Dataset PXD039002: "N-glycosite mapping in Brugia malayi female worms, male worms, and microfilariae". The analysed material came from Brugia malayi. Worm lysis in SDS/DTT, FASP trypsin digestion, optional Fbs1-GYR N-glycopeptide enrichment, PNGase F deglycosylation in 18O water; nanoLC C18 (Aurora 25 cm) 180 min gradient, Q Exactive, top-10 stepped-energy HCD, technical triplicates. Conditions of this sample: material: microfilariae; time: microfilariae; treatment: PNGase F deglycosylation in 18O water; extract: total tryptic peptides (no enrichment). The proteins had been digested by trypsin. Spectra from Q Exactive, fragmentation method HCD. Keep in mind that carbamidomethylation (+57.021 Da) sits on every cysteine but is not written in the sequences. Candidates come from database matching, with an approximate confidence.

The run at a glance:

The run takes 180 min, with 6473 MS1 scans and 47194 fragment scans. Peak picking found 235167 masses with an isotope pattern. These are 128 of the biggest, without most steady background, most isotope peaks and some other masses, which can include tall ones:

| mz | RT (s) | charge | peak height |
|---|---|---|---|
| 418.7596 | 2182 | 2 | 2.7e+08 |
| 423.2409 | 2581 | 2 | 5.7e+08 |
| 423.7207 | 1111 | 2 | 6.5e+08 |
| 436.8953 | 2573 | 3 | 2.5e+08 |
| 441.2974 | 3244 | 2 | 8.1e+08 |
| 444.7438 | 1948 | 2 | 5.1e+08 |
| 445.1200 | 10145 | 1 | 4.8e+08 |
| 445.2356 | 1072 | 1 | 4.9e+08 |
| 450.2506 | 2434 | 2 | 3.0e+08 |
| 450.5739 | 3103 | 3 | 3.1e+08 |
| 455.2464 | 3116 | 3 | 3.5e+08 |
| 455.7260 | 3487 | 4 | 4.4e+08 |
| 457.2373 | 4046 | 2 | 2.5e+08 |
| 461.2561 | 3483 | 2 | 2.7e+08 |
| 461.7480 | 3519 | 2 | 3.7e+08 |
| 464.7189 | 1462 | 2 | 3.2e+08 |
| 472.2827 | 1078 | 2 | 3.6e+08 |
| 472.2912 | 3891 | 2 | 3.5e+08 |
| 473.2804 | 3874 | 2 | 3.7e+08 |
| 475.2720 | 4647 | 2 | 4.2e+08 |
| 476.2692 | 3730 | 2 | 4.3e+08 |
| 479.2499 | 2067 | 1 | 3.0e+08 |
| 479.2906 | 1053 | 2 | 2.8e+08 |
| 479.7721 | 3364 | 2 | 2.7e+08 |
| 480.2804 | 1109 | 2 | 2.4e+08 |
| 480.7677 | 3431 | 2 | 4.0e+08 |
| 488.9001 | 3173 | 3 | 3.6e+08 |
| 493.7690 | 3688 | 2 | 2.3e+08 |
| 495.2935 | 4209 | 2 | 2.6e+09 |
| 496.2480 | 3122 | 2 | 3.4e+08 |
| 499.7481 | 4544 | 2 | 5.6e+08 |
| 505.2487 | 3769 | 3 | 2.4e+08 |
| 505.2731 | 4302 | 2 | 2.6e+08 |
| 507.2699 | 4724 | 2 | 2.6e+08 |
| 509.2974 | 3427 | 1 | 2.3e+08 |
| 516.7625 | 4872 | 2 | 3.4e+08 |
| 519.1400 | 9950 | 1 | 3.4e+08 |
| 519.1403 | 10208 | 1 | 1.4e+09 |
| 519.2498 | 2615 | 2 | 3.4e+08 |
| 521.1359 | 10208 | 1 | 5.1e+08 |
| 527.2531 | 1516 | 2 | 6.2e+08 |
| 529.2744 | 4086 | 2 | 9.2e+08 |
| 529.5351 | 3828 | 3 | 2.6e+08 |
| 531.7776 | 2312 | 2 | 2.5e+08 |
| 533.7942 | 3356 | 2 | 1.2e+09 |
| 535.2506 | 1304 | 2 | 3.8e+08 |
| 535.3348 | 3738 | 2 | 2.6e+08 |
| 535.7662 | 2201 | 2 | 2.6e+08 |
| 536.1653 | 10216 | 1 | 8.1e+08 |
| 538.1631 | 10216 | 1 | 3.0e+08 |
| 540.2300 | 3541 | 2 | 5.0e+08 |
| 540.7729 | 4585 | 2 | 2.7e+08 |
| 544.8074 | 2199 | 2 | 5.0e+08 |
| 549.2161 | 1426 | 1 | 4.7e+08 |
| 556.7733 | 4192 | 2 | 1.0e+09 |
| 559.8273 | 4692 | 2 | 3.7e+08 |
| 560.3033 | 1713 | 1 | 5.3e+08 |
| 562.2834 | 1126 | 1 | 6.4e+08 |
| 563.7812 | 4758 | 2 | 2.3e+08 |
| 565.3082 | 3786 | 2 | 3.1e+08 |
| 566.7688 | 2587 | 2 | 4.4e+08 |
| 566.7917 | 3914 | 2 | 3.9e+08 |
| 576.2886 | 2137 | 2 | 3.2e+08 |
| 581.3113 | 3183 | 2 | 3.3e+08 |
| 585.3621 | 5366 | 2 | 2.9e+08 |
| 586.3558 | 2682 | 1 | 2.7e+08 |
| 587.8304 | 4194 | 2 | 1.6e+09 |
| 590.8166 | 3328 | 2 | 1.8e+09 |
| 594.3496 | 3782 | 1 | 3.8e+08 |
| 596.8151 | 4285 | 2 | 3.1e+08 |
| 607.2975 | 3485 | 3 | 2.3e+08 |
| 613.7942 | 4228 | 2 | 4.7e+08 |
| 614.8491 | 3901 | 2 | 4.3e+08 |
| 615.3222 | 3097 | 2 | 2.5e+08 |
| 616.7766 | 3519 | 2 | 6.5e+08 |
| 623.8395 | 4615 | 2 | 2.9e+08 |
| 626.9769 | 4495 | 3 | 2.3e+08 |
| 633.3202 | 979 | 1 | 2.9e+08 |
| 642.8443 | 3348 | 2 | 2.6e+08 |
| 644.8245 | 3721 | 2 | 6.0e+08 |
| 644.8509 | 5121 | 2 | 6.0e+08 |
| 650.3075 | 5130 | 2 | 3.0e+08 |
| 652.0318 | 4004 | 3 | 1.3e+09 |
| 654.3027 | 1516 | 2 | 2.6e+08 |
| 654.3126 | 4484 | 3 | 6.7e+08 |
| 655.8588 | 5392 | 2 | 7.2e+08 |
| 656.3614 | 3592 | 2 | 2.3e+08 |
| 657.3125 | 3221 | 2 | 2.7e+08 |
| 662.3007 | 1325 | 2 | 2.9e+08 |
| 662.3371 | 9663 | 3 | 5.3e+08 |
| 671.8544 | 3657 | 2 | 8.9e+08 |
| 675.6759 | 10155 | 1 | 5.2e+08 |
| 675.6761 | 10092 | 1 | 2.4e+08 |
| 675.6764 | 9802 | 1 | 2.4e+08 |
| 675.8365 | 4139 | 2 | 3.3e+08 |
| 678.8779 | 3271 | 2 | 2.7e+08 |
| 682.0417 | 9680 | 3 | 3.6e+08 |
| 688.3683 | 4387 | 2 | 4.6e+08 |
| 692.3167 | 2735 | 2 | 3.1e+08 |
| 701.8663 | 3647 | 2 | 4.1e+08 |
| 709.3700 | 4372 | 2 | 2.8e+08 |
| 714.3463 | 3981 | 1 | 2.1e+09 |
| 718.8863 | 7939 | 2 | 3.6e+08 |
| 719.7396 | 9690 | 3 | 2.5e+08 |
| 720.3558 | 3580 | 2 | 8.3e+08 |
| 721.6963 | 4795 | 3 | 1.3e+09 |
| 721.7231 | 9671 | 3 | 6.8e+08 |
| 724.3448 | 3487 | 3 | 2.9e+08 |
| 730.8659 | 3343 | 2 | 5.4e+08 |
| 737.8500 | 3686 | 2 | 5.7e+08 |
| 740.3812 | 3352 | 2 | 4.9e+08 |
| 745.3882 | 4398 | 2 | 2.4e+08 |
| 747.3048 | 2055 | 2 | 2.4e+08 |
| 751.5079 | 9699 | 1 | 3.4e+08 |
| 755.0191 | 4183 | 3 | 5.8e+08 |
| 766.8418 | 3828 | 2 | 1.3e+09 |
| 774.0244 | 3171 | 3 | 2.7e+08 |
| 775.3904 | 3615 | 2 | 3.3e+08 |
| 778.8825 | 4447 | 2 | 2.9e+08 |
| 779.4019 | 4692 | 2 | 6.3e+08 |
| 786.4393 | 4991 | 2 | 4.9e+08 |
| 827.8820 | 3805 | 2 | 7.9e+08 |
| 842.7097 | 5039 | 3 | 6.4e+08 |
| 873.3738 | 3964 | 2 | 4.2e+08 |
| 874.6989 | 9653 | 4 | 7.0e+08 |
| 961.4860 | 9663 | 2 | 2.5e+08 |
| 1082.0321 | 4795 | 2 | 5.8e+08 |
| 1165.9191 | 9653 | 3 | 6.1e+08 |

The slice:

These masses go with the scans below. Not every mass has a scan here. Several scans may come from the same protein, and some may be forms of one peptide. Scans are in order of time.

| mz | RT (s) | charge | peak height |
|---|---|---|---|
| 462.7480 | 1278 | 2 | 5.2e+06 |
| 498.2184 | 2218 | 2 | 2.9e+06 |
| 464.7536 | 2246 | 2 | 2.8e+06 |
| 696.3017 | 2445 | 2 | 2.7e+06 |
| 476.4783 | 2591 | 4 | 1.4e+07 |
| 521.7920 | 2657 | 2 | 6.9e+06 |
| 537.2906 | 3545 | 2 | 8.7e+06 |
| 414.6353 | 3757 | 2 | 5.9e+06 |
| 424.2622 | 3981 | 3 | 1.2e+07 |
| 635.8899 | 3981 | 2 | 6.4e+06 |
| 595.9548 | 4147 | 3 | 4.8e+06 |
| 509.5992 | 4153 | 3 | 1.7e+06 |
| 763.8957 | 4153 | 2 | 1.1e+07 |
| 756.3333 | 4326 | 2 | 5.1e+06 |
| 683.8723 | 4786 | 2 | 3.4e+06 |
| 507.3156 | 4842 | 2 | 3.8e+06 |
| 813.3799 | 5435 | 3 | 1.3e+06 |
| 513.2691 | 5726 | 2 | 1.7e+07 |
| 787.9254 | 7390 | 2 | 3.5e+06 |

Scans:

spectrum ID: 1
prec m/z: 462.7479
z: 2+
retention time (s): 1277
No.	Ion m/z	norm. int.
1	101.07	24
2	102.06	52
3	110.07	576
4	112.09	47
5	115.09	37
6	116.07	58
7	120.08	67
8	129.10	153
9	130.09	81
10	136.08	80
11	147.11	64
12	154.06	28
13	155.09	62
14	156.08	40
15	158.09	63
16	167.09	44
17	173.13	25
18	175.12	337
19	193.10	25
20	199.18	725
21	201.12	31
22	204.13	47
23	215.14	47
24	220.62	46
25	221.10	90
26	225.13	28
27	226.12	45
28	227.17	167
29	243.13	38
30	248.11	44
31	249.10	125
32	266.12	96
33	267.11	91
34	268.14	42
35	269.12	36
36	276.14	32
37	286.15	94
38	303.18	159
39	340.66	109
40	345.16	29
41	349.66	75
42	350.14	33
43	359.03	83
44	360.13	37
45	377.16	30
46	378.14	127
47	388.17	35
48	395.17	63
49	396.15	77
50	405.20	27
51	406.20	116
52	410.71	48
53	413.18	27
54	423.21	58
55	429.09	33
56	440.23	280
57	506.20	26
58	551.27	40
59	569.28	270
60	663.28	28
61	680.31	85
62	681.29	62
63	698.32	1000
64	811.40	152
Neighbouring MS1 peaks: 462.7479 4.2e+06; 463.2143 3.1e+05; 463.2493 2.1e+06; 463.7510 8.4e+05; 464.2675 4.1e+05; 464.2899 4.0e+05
Annotated peaks: 101.07 = Imm-Q; 102.06 = Imm-E; 110.07 = Imm-H; 112.09 = Imm-R-NH3; 158.09 = y1-NH3; 175.12 = y1; 199.18 = a2; 215.14 = internal IE-CO; 227.17 = b2; 243.13 = internal IE; 249.10 = internal EH-H2O; 266.12 = internal HQ; 267.11 = internal EH; 276.14 = y4-H2O++; 286.15 = y2-NH3; 303.18 = y2; 340.66 = y5-H2O++; 349.66 = y5++; 377.16 = internal EHQ-H2O; 378.14 = internal EEH-H2O; 395.17 = internal EHQ; 396.15 = internal EEH; 406.20 = y6++; 423.21 = y3-NH3; 440.23 = y3; 551.27 = y4-H2O; 569.28 = y4; 680.31 = y5-H2O; 681.29 = y5-NH3; 698.32 = y5; 811.40 = y6
Interpretation: LIEEHQR - high, 99%
Source protein: Proline dehydrogenase (Bm1845, A0A0H5SCE5)

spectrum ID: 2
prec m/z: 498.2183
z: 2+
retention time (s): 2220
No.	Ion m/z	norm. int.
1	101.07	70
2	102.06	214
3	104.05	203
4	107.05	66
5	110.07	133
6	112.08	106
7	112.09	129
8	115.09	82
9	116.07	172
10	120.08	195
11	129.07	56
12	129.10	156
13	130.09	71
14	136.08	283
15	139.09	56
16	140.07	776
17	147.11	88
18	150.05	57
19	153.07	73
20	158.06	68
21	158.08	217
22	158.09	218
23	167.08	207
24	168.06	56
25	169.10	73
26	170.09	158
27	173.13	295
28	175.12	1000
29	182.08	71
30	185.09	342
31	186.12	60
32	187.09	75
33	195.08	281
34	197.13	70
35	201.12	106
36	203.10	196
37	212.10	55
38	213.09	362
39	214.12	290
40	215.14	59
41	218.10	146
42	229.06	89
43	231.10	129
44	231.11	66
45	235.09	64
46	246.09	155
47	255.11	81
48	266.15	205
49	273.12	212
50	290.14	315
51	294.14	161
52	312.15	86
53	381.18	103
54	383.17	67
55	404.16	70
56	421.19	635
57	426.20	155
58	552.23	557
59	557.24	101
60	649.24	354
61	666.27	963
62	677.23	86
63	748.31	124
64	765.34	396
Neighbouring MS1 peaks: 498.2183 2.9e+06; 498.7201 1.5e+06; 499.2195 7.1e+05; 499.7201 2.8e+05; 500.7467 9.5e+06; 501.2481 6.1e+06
Annotated peaks: 102.06 = a1; 104.05 = Imm-M; 112.09 = Imm-R-NH3; 158.09 = y1-NH3; 173.13 = internal TV-CO; 175.12 = y1; 186.12 = internal VN-CO; 201.12 = internal TV; 203.10 = a2; 213.09 = b2-H2O; 214.12 = internal VN; 218.10 = internal NM-CO; 231.10 = b2; 246.09 = internal NM; 273.12 = y2-NH3; 290.14 = y2; 312.15 = b3-H2O; 383.17 = y6++; 404.16 = y3-NH3; 421.19 = y3; 426.20 = b4-H2O; 552.23 = y4; 557.24 = b5-H2O; 649.24 = y5-NH3; 666.27 = y5; 748.31 = y6-NH3; 765.34 = y6
Interpretation: ETVNMMDR - high, 99%
Source protein: Proline dehydrogenase (Bm1845, A0A0H5SCE5)

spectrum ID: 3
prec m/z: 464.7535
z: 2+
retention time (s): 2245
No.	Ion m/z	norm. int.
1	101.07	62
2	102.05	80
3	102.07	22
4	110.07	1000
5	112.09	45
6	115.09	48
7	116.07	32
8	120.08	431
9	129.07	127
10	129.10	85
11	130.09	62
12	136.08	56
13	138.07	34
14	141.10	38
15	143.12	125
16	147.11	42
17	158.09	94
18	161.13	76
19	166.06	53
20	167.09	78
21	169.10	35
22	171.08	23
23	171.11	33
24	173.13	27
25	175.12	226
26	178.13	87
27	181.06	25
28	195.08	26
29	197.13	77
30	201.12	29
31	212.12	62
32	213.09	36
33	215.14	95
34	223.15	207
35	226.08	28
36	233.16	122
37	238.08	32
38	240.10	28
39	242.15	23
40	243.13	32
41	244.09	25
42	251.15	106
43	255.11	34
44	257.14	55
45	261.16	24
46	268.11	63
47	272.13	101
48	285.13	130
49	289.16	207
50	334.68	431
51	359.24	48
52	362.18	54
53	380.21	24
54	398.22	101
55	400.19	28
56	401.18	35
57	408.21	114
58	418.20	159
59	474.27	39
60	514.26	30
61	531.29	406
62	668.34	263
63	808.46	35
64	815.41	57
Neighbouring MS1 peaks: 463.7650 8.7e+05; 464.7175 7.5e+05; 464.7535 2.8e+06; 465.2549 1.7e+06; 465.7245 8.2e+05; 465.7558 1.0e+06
Annotated peaks: 102.05 = Imm-E; 110.07 = Imm-H; 112.09 = Imm-R-NH3; 120.08 = Imm-F; 158.09 = y1-NH3; 175.12 = y1; 215.14 = internal IE-CO; 223.15 = internal HI-CO; 226.08 = internal EN-H2O; 233.16 = a2; 243.13 = internal IE; 244.09 = internal EN; 251.15 = internal HI; 257.14 = y4-H2O++; 261.16 = b2; 272.13 = y2-NH3; 285.13 = internal FH; 289.16 = y2; 334.68 = y5++; 380.21 = b3-H2O; 398.22 = b3; 400.19 = y3-H2O; 401.18 = y3-NH3; 408.21 = y6++; 418.20 = y3; 514.26 = y4-NH3; 531.29 = y4; 668.34 = y5; 815.41 = y6
Interpretation: IFHIENR - high, 99%
Source protein: BMA-AQP-7 (Bma-aqp-7, A0A0K0JHE3)

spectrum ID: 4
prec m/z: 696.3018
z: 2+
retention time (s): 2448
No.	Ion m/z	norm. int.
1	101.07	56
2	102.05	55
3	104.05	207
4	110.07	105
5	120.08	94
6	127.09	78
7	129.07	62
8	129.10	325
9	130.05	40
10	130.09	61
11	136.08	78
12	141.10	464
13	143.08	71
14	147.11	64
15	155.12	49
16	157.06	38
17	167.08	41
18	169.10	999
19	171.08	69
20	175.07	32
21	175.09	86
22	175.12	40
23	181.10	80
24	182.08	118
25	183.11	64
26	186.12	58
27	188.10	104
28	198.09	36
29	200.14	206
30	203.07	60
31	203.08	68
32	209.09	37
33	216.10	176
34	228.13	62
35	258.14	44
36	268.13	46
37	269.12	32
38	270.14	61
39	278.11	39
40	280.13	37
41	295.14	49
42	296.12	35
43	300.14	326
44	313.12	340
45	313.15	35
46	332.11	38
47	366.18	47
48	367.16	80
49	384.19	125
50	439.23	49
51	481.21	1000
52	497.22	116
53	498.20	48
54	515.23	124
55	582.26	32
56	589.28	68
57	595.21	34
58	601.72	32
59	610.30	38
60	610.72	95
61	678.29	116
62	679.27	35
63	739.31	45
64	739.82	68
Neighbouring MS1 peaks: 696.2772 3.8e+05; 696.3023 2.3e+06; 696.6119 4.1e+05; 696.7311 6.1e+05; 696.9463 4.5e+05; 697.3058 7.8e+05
Annotated peaks: none
Interpretation: no peptide assigned

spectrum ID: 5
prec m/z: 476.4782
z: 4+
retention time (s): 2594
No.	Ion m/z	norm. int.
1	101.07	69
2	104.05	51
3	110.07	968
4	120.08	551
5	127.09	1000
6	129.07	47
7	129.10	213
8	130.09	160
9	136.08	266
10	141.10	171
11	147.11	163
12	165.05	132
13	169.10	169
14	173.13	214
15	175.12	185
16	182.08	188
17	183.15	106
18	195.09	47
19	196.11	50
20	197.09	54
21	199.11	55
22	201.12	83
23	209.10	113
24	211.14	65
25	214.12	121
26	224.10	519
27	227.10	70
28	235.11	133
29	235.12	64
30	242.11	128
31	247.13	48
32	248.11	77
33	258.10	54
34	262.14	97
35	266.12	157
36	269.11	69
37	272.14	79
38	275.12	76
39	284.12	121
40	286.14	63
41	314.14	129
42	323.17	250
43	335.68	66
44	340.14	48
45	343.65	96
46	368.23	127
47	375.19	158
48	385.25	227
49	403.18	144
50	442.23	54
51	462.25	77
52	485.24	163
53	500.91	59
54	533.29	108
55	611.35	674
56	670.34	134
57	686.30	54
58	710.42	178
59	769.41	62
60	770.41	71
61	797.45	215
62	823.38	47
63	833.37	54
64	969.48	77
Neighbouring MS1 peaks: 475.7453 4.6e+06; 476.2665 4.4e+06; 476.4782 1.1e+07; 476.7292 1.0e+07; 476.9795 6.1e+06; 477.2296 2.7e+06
Annotated peaks: none
Interpretation: unassigned

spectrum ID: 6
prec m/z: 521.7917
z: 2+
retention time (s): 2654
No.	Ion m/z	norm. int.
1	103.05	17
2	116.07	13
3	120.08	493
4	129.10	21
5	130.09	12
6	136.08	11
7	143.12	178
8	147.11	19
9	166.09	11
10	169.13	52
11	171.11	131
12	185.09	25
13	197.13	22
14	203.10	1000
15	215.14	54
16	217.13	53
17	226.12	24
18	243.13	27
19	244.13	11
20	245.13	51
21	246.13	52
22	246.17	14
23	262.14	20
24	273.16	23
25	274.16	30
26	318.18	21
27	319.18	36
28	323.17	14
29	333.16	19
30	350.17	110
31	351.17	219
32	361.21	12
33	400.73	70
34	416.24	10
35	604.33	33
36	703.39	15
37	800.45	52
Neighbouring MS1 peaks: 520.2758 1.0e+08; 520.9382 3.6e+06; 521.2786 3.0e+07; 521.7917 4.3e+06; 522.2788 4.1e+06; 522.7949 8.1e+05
Annotated peaks: 129.10 = y1-H2O; 130.09 = y1-NH3; 147.11 = y1; 215.14 = a2; 243.13 = b2; 244.13 = y2-H2O; 262.14 = y2; 361.21 = y3; 400.73 = y8++; 604.33 = y6; 703.39 = y7; 800.45 = y8
Interpretation: IEPVGSVVDK - fairly high, 90%
Source protein: Proline dehydrogenase (Bm1845, A0A0H5SCE5)

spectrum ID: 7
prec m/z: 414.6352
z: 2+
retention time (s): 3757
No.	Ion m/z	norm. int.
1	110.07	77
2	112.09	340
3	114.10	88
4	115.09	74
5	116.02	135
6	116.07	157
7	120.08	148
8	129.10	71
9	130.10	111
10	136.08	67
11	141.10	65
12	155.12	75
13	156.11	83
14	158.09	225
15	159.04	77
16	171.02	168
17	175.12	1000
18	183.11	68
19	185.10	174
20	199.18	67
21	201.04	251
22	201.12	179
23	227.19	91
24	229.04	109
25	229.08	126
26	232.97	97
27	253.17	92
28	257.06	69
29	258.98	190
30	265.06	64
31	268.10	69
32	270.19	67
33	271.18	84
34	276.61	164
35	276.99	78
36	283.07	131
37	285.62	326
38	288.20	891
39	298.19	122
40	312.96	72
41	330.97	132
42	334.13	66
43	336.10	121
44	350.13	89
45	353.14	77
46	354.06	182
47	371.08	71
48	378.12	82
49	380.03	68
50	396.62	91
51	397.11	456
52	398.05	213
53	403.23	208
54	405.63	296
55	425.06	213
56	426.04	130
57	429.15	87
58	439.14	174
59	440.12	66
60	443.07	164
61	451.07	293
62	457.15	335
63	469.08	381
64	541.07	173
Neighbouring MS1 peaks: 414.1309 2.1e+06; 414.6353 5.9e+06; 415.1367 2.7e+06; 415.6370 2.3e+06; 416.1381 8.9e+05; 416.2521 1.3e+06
Annotated peaks: none
Interpretation: no reliable match

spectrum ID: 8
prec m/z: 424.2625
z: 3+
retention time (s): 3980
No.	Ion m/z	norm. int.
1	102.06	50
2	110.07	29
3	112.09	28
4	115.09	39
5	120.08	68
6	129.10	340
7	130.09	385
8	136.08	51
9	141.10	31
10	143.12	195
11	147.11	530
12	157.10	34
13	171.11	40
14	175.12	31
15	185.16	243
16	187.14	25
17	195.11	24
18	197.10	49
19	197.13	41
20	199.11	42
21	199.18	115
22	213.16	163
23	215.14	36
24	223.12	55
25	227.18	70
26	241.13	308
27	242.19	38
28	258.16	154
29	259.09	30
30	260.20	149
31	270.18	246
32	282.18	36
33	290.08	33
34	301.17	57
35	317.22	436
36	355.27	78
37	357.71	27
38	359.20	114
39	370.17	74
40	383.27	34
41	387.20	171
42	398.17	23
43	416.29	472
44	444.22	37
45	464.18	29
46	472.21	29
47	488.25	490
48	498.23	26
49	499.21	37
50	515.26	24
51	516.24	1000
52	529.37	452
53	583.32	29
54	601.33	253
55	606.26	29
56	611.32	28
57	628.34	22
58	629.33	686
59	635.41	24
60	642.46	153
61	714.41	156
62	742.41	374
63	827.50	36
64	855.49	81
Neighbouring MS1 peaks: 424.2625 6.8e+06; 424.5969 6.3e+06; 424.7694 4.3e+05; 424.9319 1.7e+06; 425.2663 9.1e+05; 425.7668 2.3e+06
Annotated peaks: 102.06 = Imm-E; 112.09 = Imm-R-NH3; 129.10 = y1-H2O; 130.09 = y1-NH3; 143.12 = internal GL-CO; 147.11 = y1; 157.10 = internal VG; 171.11 = internal GL; 185.16 = internal LV-CO; 199.18 = internal LL-CO; 213.16 = internal LV; 227.18 = internal LL; 241.13 = b2-NH3; 242.19 = y2-H2O; 258.16 = b2; 259.09 = internal EE; 260.20 = y2; 270.18 = internal LVG; 317.22 = y3; 359.20 = a3; 370.17 = b3-NH3; 383.27 = internal LLVG; 387.20 = b3; 416.29 = y4; 488.25 = a4; 498.23 = b4-H2O; 499.21 = b4-NH3; 516.24 = b4; 529.37 = y5; 601.33 = a5; 611.32 = b5-H2O; 629.33 = b5; 642.46 = y6; 714.41 = a6; 742.41 = b6; 827.50 = a7; 855.49 = b7
Interpretation: TREELLLVGLK - high, 99%
Source protein: Proline dehydrogenase (Bm1845, A0A0H5SCE5)

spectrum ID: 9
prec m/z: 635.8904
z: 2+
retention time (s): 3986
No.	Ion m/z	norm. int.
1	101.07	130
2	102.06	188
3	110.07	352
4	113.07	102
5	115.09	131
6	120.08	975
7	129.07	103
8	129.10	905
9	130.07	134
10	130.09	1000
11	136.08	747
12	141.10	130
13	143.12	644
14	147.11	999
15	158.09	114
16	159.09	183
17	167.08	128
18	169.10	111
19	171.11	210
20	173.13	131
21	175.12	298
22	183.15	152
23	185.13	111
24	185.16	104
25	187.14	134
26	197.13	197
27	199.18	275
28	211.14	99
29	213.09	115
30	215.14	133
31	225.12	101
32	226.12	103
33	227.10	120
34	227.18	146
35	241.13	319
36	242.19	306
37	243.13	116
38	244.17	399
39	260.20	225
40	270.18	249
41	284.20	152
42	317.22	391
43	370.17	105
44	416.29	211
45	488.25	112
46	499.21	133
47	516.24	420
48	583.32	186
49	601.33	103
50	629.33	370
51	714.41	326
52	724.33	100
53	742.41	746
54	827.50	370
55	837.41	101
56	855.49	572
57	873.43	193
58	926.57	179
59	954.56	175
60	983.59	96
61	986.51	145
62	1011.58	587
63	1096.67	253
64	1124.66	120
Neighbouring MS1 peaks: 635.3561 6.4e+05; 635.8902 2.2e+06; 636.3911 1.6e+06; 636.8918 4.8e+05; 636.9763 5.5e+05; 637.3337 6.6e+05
The same neutral mass as scan 8, in a different charge state and at about the same time. Recurring here: that scan's b4, b5, b6, b7, y1, y2, y3 and y4.
Annotated peaks: 102.06 = Imm-E; 129.10 = y1-H2O; 130.09 = y1-NH3; 147.11 = y1; 241.13 = b2-NH3; 242.19 = y2-H2O; 260.20 = y2; 270.18 = internal LVG; 317.22 = y3; 370.17 = b3-NH3; 416.29 = y4; 488.25 = a4; 499.21 = b4-NH3; 516.24 = b4; 601.33 = a5; 629.33 = b5; 714.41 = a6; 742.41 = b6; 827.50 = a7; 855.49 = b7; 926.57 = a8; 954.56 = b8; 983.59 = a9; 1011.58 = b9; 1096.67 = a10; 1124.66 = b10
Interpretation: TREELLLVGLK - high, 99%
Source protein: Proline dehydrogenase (Bm1845, A0A0H5SCE5)

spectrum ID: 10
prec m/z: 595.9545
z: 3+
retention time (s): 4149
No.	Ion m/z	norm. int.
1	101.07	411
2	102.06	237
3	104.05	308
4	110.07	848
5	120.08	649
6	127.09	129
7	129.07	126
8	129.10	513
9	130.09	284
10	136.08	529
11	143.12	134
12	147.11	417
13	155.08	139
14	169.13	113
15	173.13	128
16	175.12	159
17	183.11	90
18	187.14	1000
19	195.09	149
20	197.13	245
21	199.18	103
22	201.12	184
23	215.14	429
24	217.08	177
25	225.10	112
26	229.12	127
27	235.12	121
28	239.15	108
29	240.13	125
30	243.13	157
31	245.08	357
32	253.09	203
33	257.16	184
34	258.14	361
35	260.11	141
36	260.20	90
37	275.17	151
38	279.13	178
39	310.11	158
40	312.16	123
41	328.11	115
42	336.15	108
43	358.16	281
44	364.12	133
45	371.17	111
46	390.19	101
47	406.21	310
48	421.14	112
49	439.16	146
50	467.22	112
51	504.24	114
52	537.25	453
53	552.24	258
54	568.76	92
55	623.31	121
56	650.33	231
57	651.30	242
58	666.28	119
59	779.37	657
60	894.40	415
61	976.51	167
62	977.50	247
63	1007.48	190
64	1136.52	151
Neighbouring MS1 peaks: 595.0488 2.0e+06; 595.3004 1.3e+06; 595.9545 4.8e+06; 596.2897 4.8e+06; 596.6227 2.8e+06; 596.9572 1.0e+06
Annotated peaks: 101.07 = Imm-Q; 102.06 = Imm-E; 104.05 = Imm-M; 110.07 = Imm-H; 129.10 = y1-H2O; 130.09 = y1-NH3; 147.11 = y1; 195.09 = internal HG; 201.12 = internal ID-CO; 215.14 = a2; 217.08 = internal ED-CO; 225.10 = internal DH-CO; 229.12 = internal ID; 243.13 = b2; 245.08 = internal ED; 253.09 = internal DH; 257.16 = y2-H2O; 258.14 = y2-NH3; 260.11 = internal MQ; 275.17 = y2; 310.11 = internal DHG; 358.16 = b3; 390.19 = b7++; 406.21 = y3; 439.16 = internal EDHG; 504.24 = b9++; 537.25 = y4; 552.24 = b5; 568.76 = b10++; 623.31 = a6; 650.33 = y5; 651.30 = b6; 779.37 = b7; 894.40 = y7; 1007.48 = b9; 1136.52 = b10
Interpretation: IEDHGVQIDEIMMQK - high, 99%
Source protein: Proline dehydrogenase (Bm1845, A0A0H5SCE5)

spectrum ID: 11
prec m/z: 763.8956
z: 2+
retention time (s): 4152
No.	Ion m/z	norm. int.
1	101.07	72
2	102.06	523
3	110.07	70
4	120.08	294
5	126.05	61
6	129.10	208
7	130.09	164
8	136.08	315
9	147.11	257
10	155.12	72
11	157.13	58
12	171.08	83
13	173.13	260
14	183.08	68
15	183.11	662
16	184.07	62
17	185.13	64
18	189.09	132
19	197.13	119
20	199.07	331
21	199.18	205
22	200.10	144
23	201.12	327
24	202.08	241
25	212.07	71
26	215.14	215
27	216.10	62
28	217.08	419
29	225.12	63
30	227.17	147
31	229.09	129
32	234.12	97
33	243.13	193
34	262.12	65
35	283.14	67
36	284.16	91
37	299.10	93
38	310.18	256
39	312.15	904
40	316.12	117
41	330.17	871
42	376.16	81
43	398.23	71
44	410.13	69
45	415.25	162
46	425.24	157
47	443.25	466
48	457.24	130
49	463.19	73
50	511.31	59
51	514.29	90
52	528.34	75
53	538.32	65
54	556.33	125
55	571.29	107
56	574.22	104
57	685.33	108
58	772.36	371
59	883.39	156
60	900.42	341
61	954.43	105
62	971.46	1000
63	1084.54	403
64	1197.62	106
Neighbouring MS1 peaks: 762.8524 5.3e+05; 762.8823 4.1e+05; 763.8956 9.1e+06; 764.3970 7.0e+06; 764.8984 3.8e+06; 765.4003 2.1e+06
Annotated peaks: 101.07 = Imm-Q; 102.06 = Imm-E; 120.08 = Imm-F; 129.10 = y1-H2O; 130.09 = y1-NH3; 136.08 = Imm-Y; 147.11 = y1; 157.13 = internal IA-CO; 173.13 = a2; 183.11 = b2-H2O; 184.07 = internal SN-H2O; 185.13 = internal IA; 189.09 = internal SE-CO; 199.07 = internal SE-H2O; 199.18 = internal LI-CO; 200.10 = internal AQ; 201.12 = b2; 202.08 = internal SN; 215.14 = internal EL-CO; 216.10 = internal QS; 217.08 = internal SE; 225.12 = internal EL-H2O; 227.17 = internal LI; 229.09 = internal NN; 234.12 = internal NF-CO; 243.13 = internal EL; 262.12 = internal NF; 310.18 = y2; 312.15 = b3-H2O; 316.12 = internal SNN; 330.17 = b3; 376.16 = internal NNF; 415.25 = a4; 425.24 = b4-H2O; 443.25 = b4; 457.24 = y3; 463.19 = internal SNNF; 528.34 = a5; 538.32 = b5-H2O; 556.33 = b5; 571.29 = y4; 685.33 = y5; 772.36 = y6; 883.39 = y7-NH3; 900.42 = y7; 954.43 = y8-NH3; 971.46 = y8; 1084.54 = y9; 1197.62 = y10
Interpretation: LSELIAQSNNFYK - high, 99%
Source protein: Proline dehydrogenase (Bm1845, A0A0H5SCE5)

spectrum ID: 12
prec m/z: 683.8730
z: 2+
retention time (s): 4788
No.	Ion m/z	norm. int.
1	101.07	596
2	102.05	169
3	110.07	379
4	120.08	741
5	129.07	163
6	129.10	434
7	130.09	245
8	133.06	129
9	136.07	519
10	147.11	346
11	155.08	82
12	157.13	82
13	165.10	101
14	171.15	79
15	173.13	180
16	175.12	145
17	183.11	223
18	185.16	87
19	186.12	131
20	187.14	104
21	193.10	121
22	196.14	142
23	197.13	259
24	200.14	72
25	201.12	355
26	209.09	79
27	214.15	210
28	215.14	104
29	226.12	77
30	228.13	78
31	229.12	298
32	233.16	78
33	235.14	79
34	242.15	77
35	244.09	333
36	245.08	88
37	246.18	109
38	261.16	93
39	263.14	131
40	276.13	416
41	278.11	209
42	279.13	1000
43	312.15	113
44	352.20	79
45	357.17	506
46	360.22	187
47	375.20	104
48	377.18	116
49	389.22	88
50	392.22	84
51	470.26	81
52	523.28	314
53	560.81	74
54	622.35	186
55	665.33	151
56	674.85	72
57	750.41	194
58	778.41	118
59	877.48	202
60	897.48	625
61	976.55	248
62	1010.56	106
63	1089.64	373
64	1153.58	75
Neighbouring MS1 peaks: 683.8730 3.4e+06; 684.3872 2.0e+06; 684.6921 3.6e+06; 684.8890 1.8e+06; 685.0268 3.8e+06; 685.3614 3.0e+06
Annotated peaks: 101.07 = Imm-Q; 120.08 = Imm-F; 129.10 = y1-H2O; 130.09 = y1-NH3; 136.07 = Imm-Y; 147.11 = y1; 201.12 = a2; 229.12 = b2; 246.18 = y2; 357.17 = b3; 360.22 = y3; 375.20 = internal FQV; 377.18 = internal VYN; 389.22 = internal QIF; 470.26 = b4; 523.28 = y4; 622.35 = y5; 750.41 = y6; 897.48 = y7; 1010.56 = y8
Interpretation: LDQIFQVYNVK - high, 99%
Source protein: Proline dehydrogenase (Bm1845, A0A0H5SCE5)

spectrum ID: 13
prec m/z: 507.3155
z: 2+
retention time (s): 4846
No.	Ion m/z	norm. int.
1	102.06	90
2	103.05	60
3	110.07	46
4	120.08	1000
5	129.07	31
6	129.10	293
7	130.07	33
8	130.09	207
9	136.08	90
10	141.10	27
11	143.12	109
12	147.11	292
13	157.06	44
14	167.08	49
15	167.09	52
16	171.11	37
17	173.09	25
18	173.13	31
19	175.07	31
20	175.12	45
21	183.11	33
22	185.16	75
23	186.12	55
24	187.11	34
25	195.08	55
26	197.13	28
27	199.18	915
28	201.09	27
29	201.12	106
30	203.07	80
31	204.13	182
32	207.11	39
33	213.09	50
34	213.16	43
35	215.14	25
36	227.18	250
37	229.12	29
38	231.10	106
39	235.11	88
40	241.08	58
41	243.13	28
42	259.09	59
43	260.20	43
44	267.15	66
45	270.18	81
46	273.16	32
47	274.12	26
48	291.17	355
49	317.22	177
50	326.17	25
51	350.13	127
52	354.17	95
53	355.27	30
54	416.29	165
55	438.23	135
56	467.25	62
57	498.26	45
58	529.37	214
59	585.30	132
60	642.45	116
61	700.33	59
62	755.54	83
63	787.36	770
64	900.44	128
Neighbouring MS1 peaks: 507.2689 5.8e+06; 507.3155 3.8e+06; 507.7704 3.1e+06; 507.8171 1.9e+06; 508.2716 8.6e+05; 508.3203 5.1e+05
Relative to scan 8, this peptide measures about 257.15 Da lighter. Recurring here: scan 8's y1, y2, y3, y4, y5 and y6. Shifted by that mass: that scan's b4 to 259.09 (b2 here).
Annotated peaks: 102.06 = a1; 129.10 = y1-H2O; 130.09 = y1-NH3; 147.11 = y1; 231.10 = a2; 241.08 = b2-H2O; 259.09 = b2; 260.20 = y2; 270.18 = internal LVG; 317.22 = y3; 354.17 = b3-H2O; 416.29 = y4; 467.25 = b4-H2O; 529.37 = y5; 642.45 = y6; 755.54 = y7
Interpretation: EELLLVGLK - high, 99%
Source protein: Proline dehydrogenase (Bm1845, A0A0H5SCE5)
Probably co-isolated: LLSDFFSGK [z=2] - 204.13 = y2; 227.18 = b2; 291.17 = y3; 438.23 = y4; 585.30 = y5; 700.33 = y6; 787.36 = y7; 900.44 = y8

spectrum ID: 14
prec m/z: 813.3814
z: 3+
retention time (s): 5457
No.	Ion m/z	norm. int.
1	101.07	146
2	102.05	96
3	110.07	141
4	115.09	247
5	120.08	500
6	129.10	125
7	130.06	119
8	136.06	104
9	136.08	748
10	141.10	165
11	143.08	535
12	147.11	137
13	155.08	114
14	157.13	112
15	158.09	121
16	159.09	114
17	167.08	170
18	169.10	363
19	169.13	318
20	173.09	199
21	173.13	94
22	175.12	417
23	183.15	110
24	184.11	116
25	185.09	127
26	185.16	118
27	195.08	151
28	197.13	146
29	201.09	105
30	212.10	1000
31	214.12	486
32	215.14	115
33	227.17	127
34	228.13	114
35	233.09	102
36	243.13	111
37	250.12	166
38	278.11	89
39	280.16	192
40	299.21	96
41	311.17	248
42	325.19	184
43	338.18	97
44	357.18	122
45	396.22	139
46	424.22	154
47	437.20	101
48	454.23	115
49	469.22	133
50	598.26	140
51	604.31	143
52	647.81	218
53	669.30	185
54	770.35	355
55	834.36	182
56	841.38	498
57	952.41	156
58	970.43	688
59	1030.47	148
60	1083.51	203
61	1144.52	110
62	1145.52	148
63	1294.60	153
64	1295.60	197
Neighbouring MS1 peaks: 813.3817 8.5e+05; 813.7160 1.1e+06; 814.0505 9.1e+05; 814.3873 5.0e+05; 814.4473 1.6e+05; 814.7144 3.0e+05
Annotated peaks: 102.05 = Imm-E; 115.09 = a2; 136.08 = Imm-Y; 143.08 = b2; 155.08 = internal AT-H2O; 158.09 = y1-NH3; 169.13 = internal PV-CO; 173.09 = internal AT; 175.12 = y1; 184.11 = internal NP-CO; 197.13 = internal PV; 201.09 = internal EA; 212.10 = internal NP; 214.12 = b3; 215.14 = internal IE-CO; 228.13 = internal LN; 243.13 = internal IE; 250.12 = internal NY-CO; 278.11 = internal NY; 311.17 = internal PVN; 325.19 = internal PNI; 338.18 = y2; 357.18 = internal NIE; 424.22 = b5-NH3; 454.23 = internal PNIE; 469.22 = y3; 598.26 = y4; 604.31 = b6; 647.81 = y11++; 669.30 = y5; 770.35 = y6; 834.36 = b8; 841.38 = y7; 952.41 = y8-H2O; 970.43 = y8; 1030.47 = b10; 1083.51 = y9; 1144.52 = b11; 1145.52 = b11 13C; 1294.60 = y11; 1295.60 = y11 13C
Interpretation: AAALNYDDPVNPNIEATAEMYR - high, 99%
Source protein: Proline dehydrogenase (Bm1845, A0A0H5SCE5)

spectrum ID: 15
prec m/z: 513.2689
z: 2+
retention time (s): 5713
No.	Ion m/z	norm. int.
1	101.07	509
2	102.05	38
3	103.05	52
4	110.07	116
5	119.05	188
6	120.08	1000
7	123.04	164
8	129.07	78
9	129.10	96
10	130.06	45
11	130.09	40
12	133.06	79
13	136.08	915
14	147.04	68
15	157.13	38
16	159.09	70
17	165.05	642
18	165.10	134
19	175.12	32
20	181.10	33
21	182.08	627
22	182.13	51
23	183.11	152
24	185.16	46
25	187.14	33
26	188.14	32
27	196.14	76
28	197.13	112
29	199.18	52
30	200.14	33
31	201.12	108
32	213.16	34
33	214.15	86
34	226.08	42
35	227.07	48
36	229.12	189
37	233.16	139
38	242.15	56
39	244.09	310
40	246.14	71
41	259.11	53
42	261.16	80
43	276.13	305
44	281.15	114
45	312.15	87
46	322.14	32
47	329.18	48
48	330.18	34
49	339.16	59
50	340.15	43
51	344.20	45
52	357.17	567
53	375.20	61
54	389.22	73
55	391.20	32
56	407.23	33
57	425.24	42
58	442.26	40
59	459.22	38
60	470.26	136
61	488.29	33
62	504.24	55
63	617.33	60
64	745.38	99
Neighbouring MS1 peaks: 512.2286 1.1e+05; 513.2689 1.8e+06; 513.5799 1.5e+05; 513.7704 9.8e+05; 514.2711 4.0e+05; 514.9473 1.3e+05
Relative to scan 12, this peptide measures about 341.21 Da lighter. Recurring here: that scan's b2, b3 and b4. Shifted by that mass: that scan's y4 to 182.08 (y1 here), y5 to 281.15 (y2 here).
Annotated peaks: 101.07 = Imm-Q; 120.08 = Imm-F; 136.08 = Imm-Y; 182.08 = y1; 201.12 = a2; 214.15 = internal QI-CO; 229.12 = b2; 233.16 = internal IF-CO; 242.15 = internal QI; 244.09 = internal DQ; 261.16 = internal IF; 276.13 = internal FQ; 281.15 = y2; 329.18 = a3; 339.16 = b3-H2O; 340.15 = b3-NH3; 357.17 = b3; 375.20 = internal FQV; 389.22 = internal QIF; 391.20 = y3-H2O; 442.26 = a4; 470.26 = b4; 488.29 = internal IFQV; 504.24 = internal DQIF; 617.33 = b5; 745.38 = b6
Interpretation: LDQIFQVY - high, 99%
Source protein: Proline dehydrogenase (Bm1845, A0A0H5SCE5)

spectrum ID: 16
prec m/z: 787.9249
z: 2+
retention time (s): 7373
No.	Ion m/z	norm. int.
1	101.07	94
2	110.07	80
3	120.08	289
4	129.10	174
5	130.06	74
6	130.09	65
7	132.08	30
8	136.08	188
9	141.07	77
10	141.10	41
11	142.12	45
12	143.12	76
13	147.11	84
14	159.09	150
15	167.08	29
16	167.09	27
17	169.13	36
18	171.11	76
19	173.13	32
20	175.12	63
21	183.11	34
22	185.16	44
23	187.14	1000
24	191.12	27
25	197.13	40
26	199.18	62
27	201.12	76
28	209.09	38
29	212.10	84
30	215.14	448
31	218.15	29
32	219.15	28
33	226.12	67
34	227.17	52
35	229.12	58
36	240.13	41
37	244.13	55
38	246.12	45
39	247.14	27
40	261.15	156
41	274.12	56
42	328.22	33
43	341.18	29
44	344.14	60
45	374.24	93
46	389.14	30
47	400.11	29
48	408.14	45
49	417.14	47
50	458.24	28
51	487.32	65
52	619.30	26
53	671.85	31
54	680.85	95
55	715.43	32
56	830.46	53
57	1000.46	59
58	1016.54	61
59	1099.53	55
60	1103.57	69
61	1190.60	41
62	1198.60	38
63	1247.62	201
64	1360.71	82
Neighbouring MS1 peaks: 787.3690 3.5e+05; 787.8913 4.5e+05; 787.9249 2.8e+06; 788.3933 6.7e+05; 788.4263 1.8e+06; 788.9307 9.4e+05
Annotated peaks: 129.10 = y1-H2O; 130.09 = y1-NH3; 143.12 = internal IG-CO; 147.11 = y1; 159.09 = Imm-W; 171.11 = internal IG; 187.14 = a2; 197.13 = b2-H2O; 199.18 = internal LI-CO; 201.12 = internal DL-CO; 215.14 = b2; 227.17 = internal LI; 229.12 = internal DL; 244.13 = y2-NH3; 246.12 = internal SW-CO; 261.15 = y2; 274.12 = internal SW; 328.22 = b3; 344.14 = internal DDL; 374.24 = y3; 389.14 = internal SWD; 417.14 = internal WDD; 487.32 = y4; 671.85 = y12-H2O++; 680.85 = y12++; 715.43 = y6; 830.46 = y7; 1016.54 = y8; 1103.57 = y9; 1190.60 = y10; 1247.62 = y11; 1360.71 = y12
Interpretation: TLIGSSWDDLLLNK - high, 99%
Source protein: Proline dehydrogenase (Bm1845, A0A0H5SCE5)

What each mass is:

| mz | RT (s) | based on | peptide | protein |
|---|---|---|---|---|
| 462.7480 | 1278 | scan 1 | LIEEHQR | Proline dehydrogenase (A0A0H5SCE5) |
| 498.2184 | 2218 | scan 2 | ETVNMMDR | Proline dehydrogenase (A0A0H5SCE5) |
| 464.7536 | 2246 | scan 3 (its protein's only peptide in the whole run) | IFHIENR | Bma-aqp-7 (rests on one peptide) |
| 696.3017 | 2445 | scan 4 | unlabelled | - |
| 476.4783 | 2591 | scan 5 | unlabelled | - |
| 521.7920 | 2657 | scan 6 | IEPVGSVVDK | Proline dehydrogenase (A0A0H5SCE5) |
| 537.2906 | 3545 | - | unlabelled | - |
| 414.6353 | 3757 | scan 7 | unlabelled | - |
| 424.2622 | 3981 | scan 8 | TREELLLVGLK | Proline dehydrogenase (A0A0H5SCE5) |
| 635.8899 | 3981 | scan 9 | TREELLLVGLK | Proline dehydrogenase (A0A0H5SCE5) |
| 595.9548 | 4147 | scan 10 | IEDHGVQIDEIMMQK | Proline dehydrogenase (A0A0H5SCE5) |
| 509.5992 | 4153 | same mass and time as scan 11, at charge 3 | LSELIAQSNNFYK | Proline dehydrogenase (A0A0H5SCE5) |
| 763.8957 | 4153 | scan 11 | LSELIAQSNNFYK | Proline dehydrogenase (A0A0H5SCE5) |
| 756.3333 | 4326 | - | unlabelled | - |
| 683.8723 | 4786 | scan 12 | LDQIFQVYNVK | Proline dehydrogenase (A0A0H5SCE5) |
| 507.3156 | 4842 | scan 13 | EELLLVGLK | Proline dehydrogenase (A0A0H5SCE5) |
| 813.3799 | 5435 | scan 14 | AAALNYDDPVNPNIEATAEMYR | Proline dehydrogenase (A0A0H5SCE5) |
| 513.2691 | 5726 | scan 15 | LDQIFQVY | Proline dehydrogenase (A0A0H5SCE5) |
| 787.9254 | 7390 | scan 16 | TLIGSSWDDLLLNK | Proline dehydrogenase (A0A0H5SCE5) |

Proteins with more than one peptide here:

- Scans 1, 2, 6, 8, 9, 10, 11, 12, 13, 14, 15 and 16: 11 peptides of Proline dehydrogenase (Bm1845, A0A0H5SCE5). These scans cover residues 89-99, 172-181, 258-284, 294-308, 329-346, 364-371 and 463-484 of its 609 residues.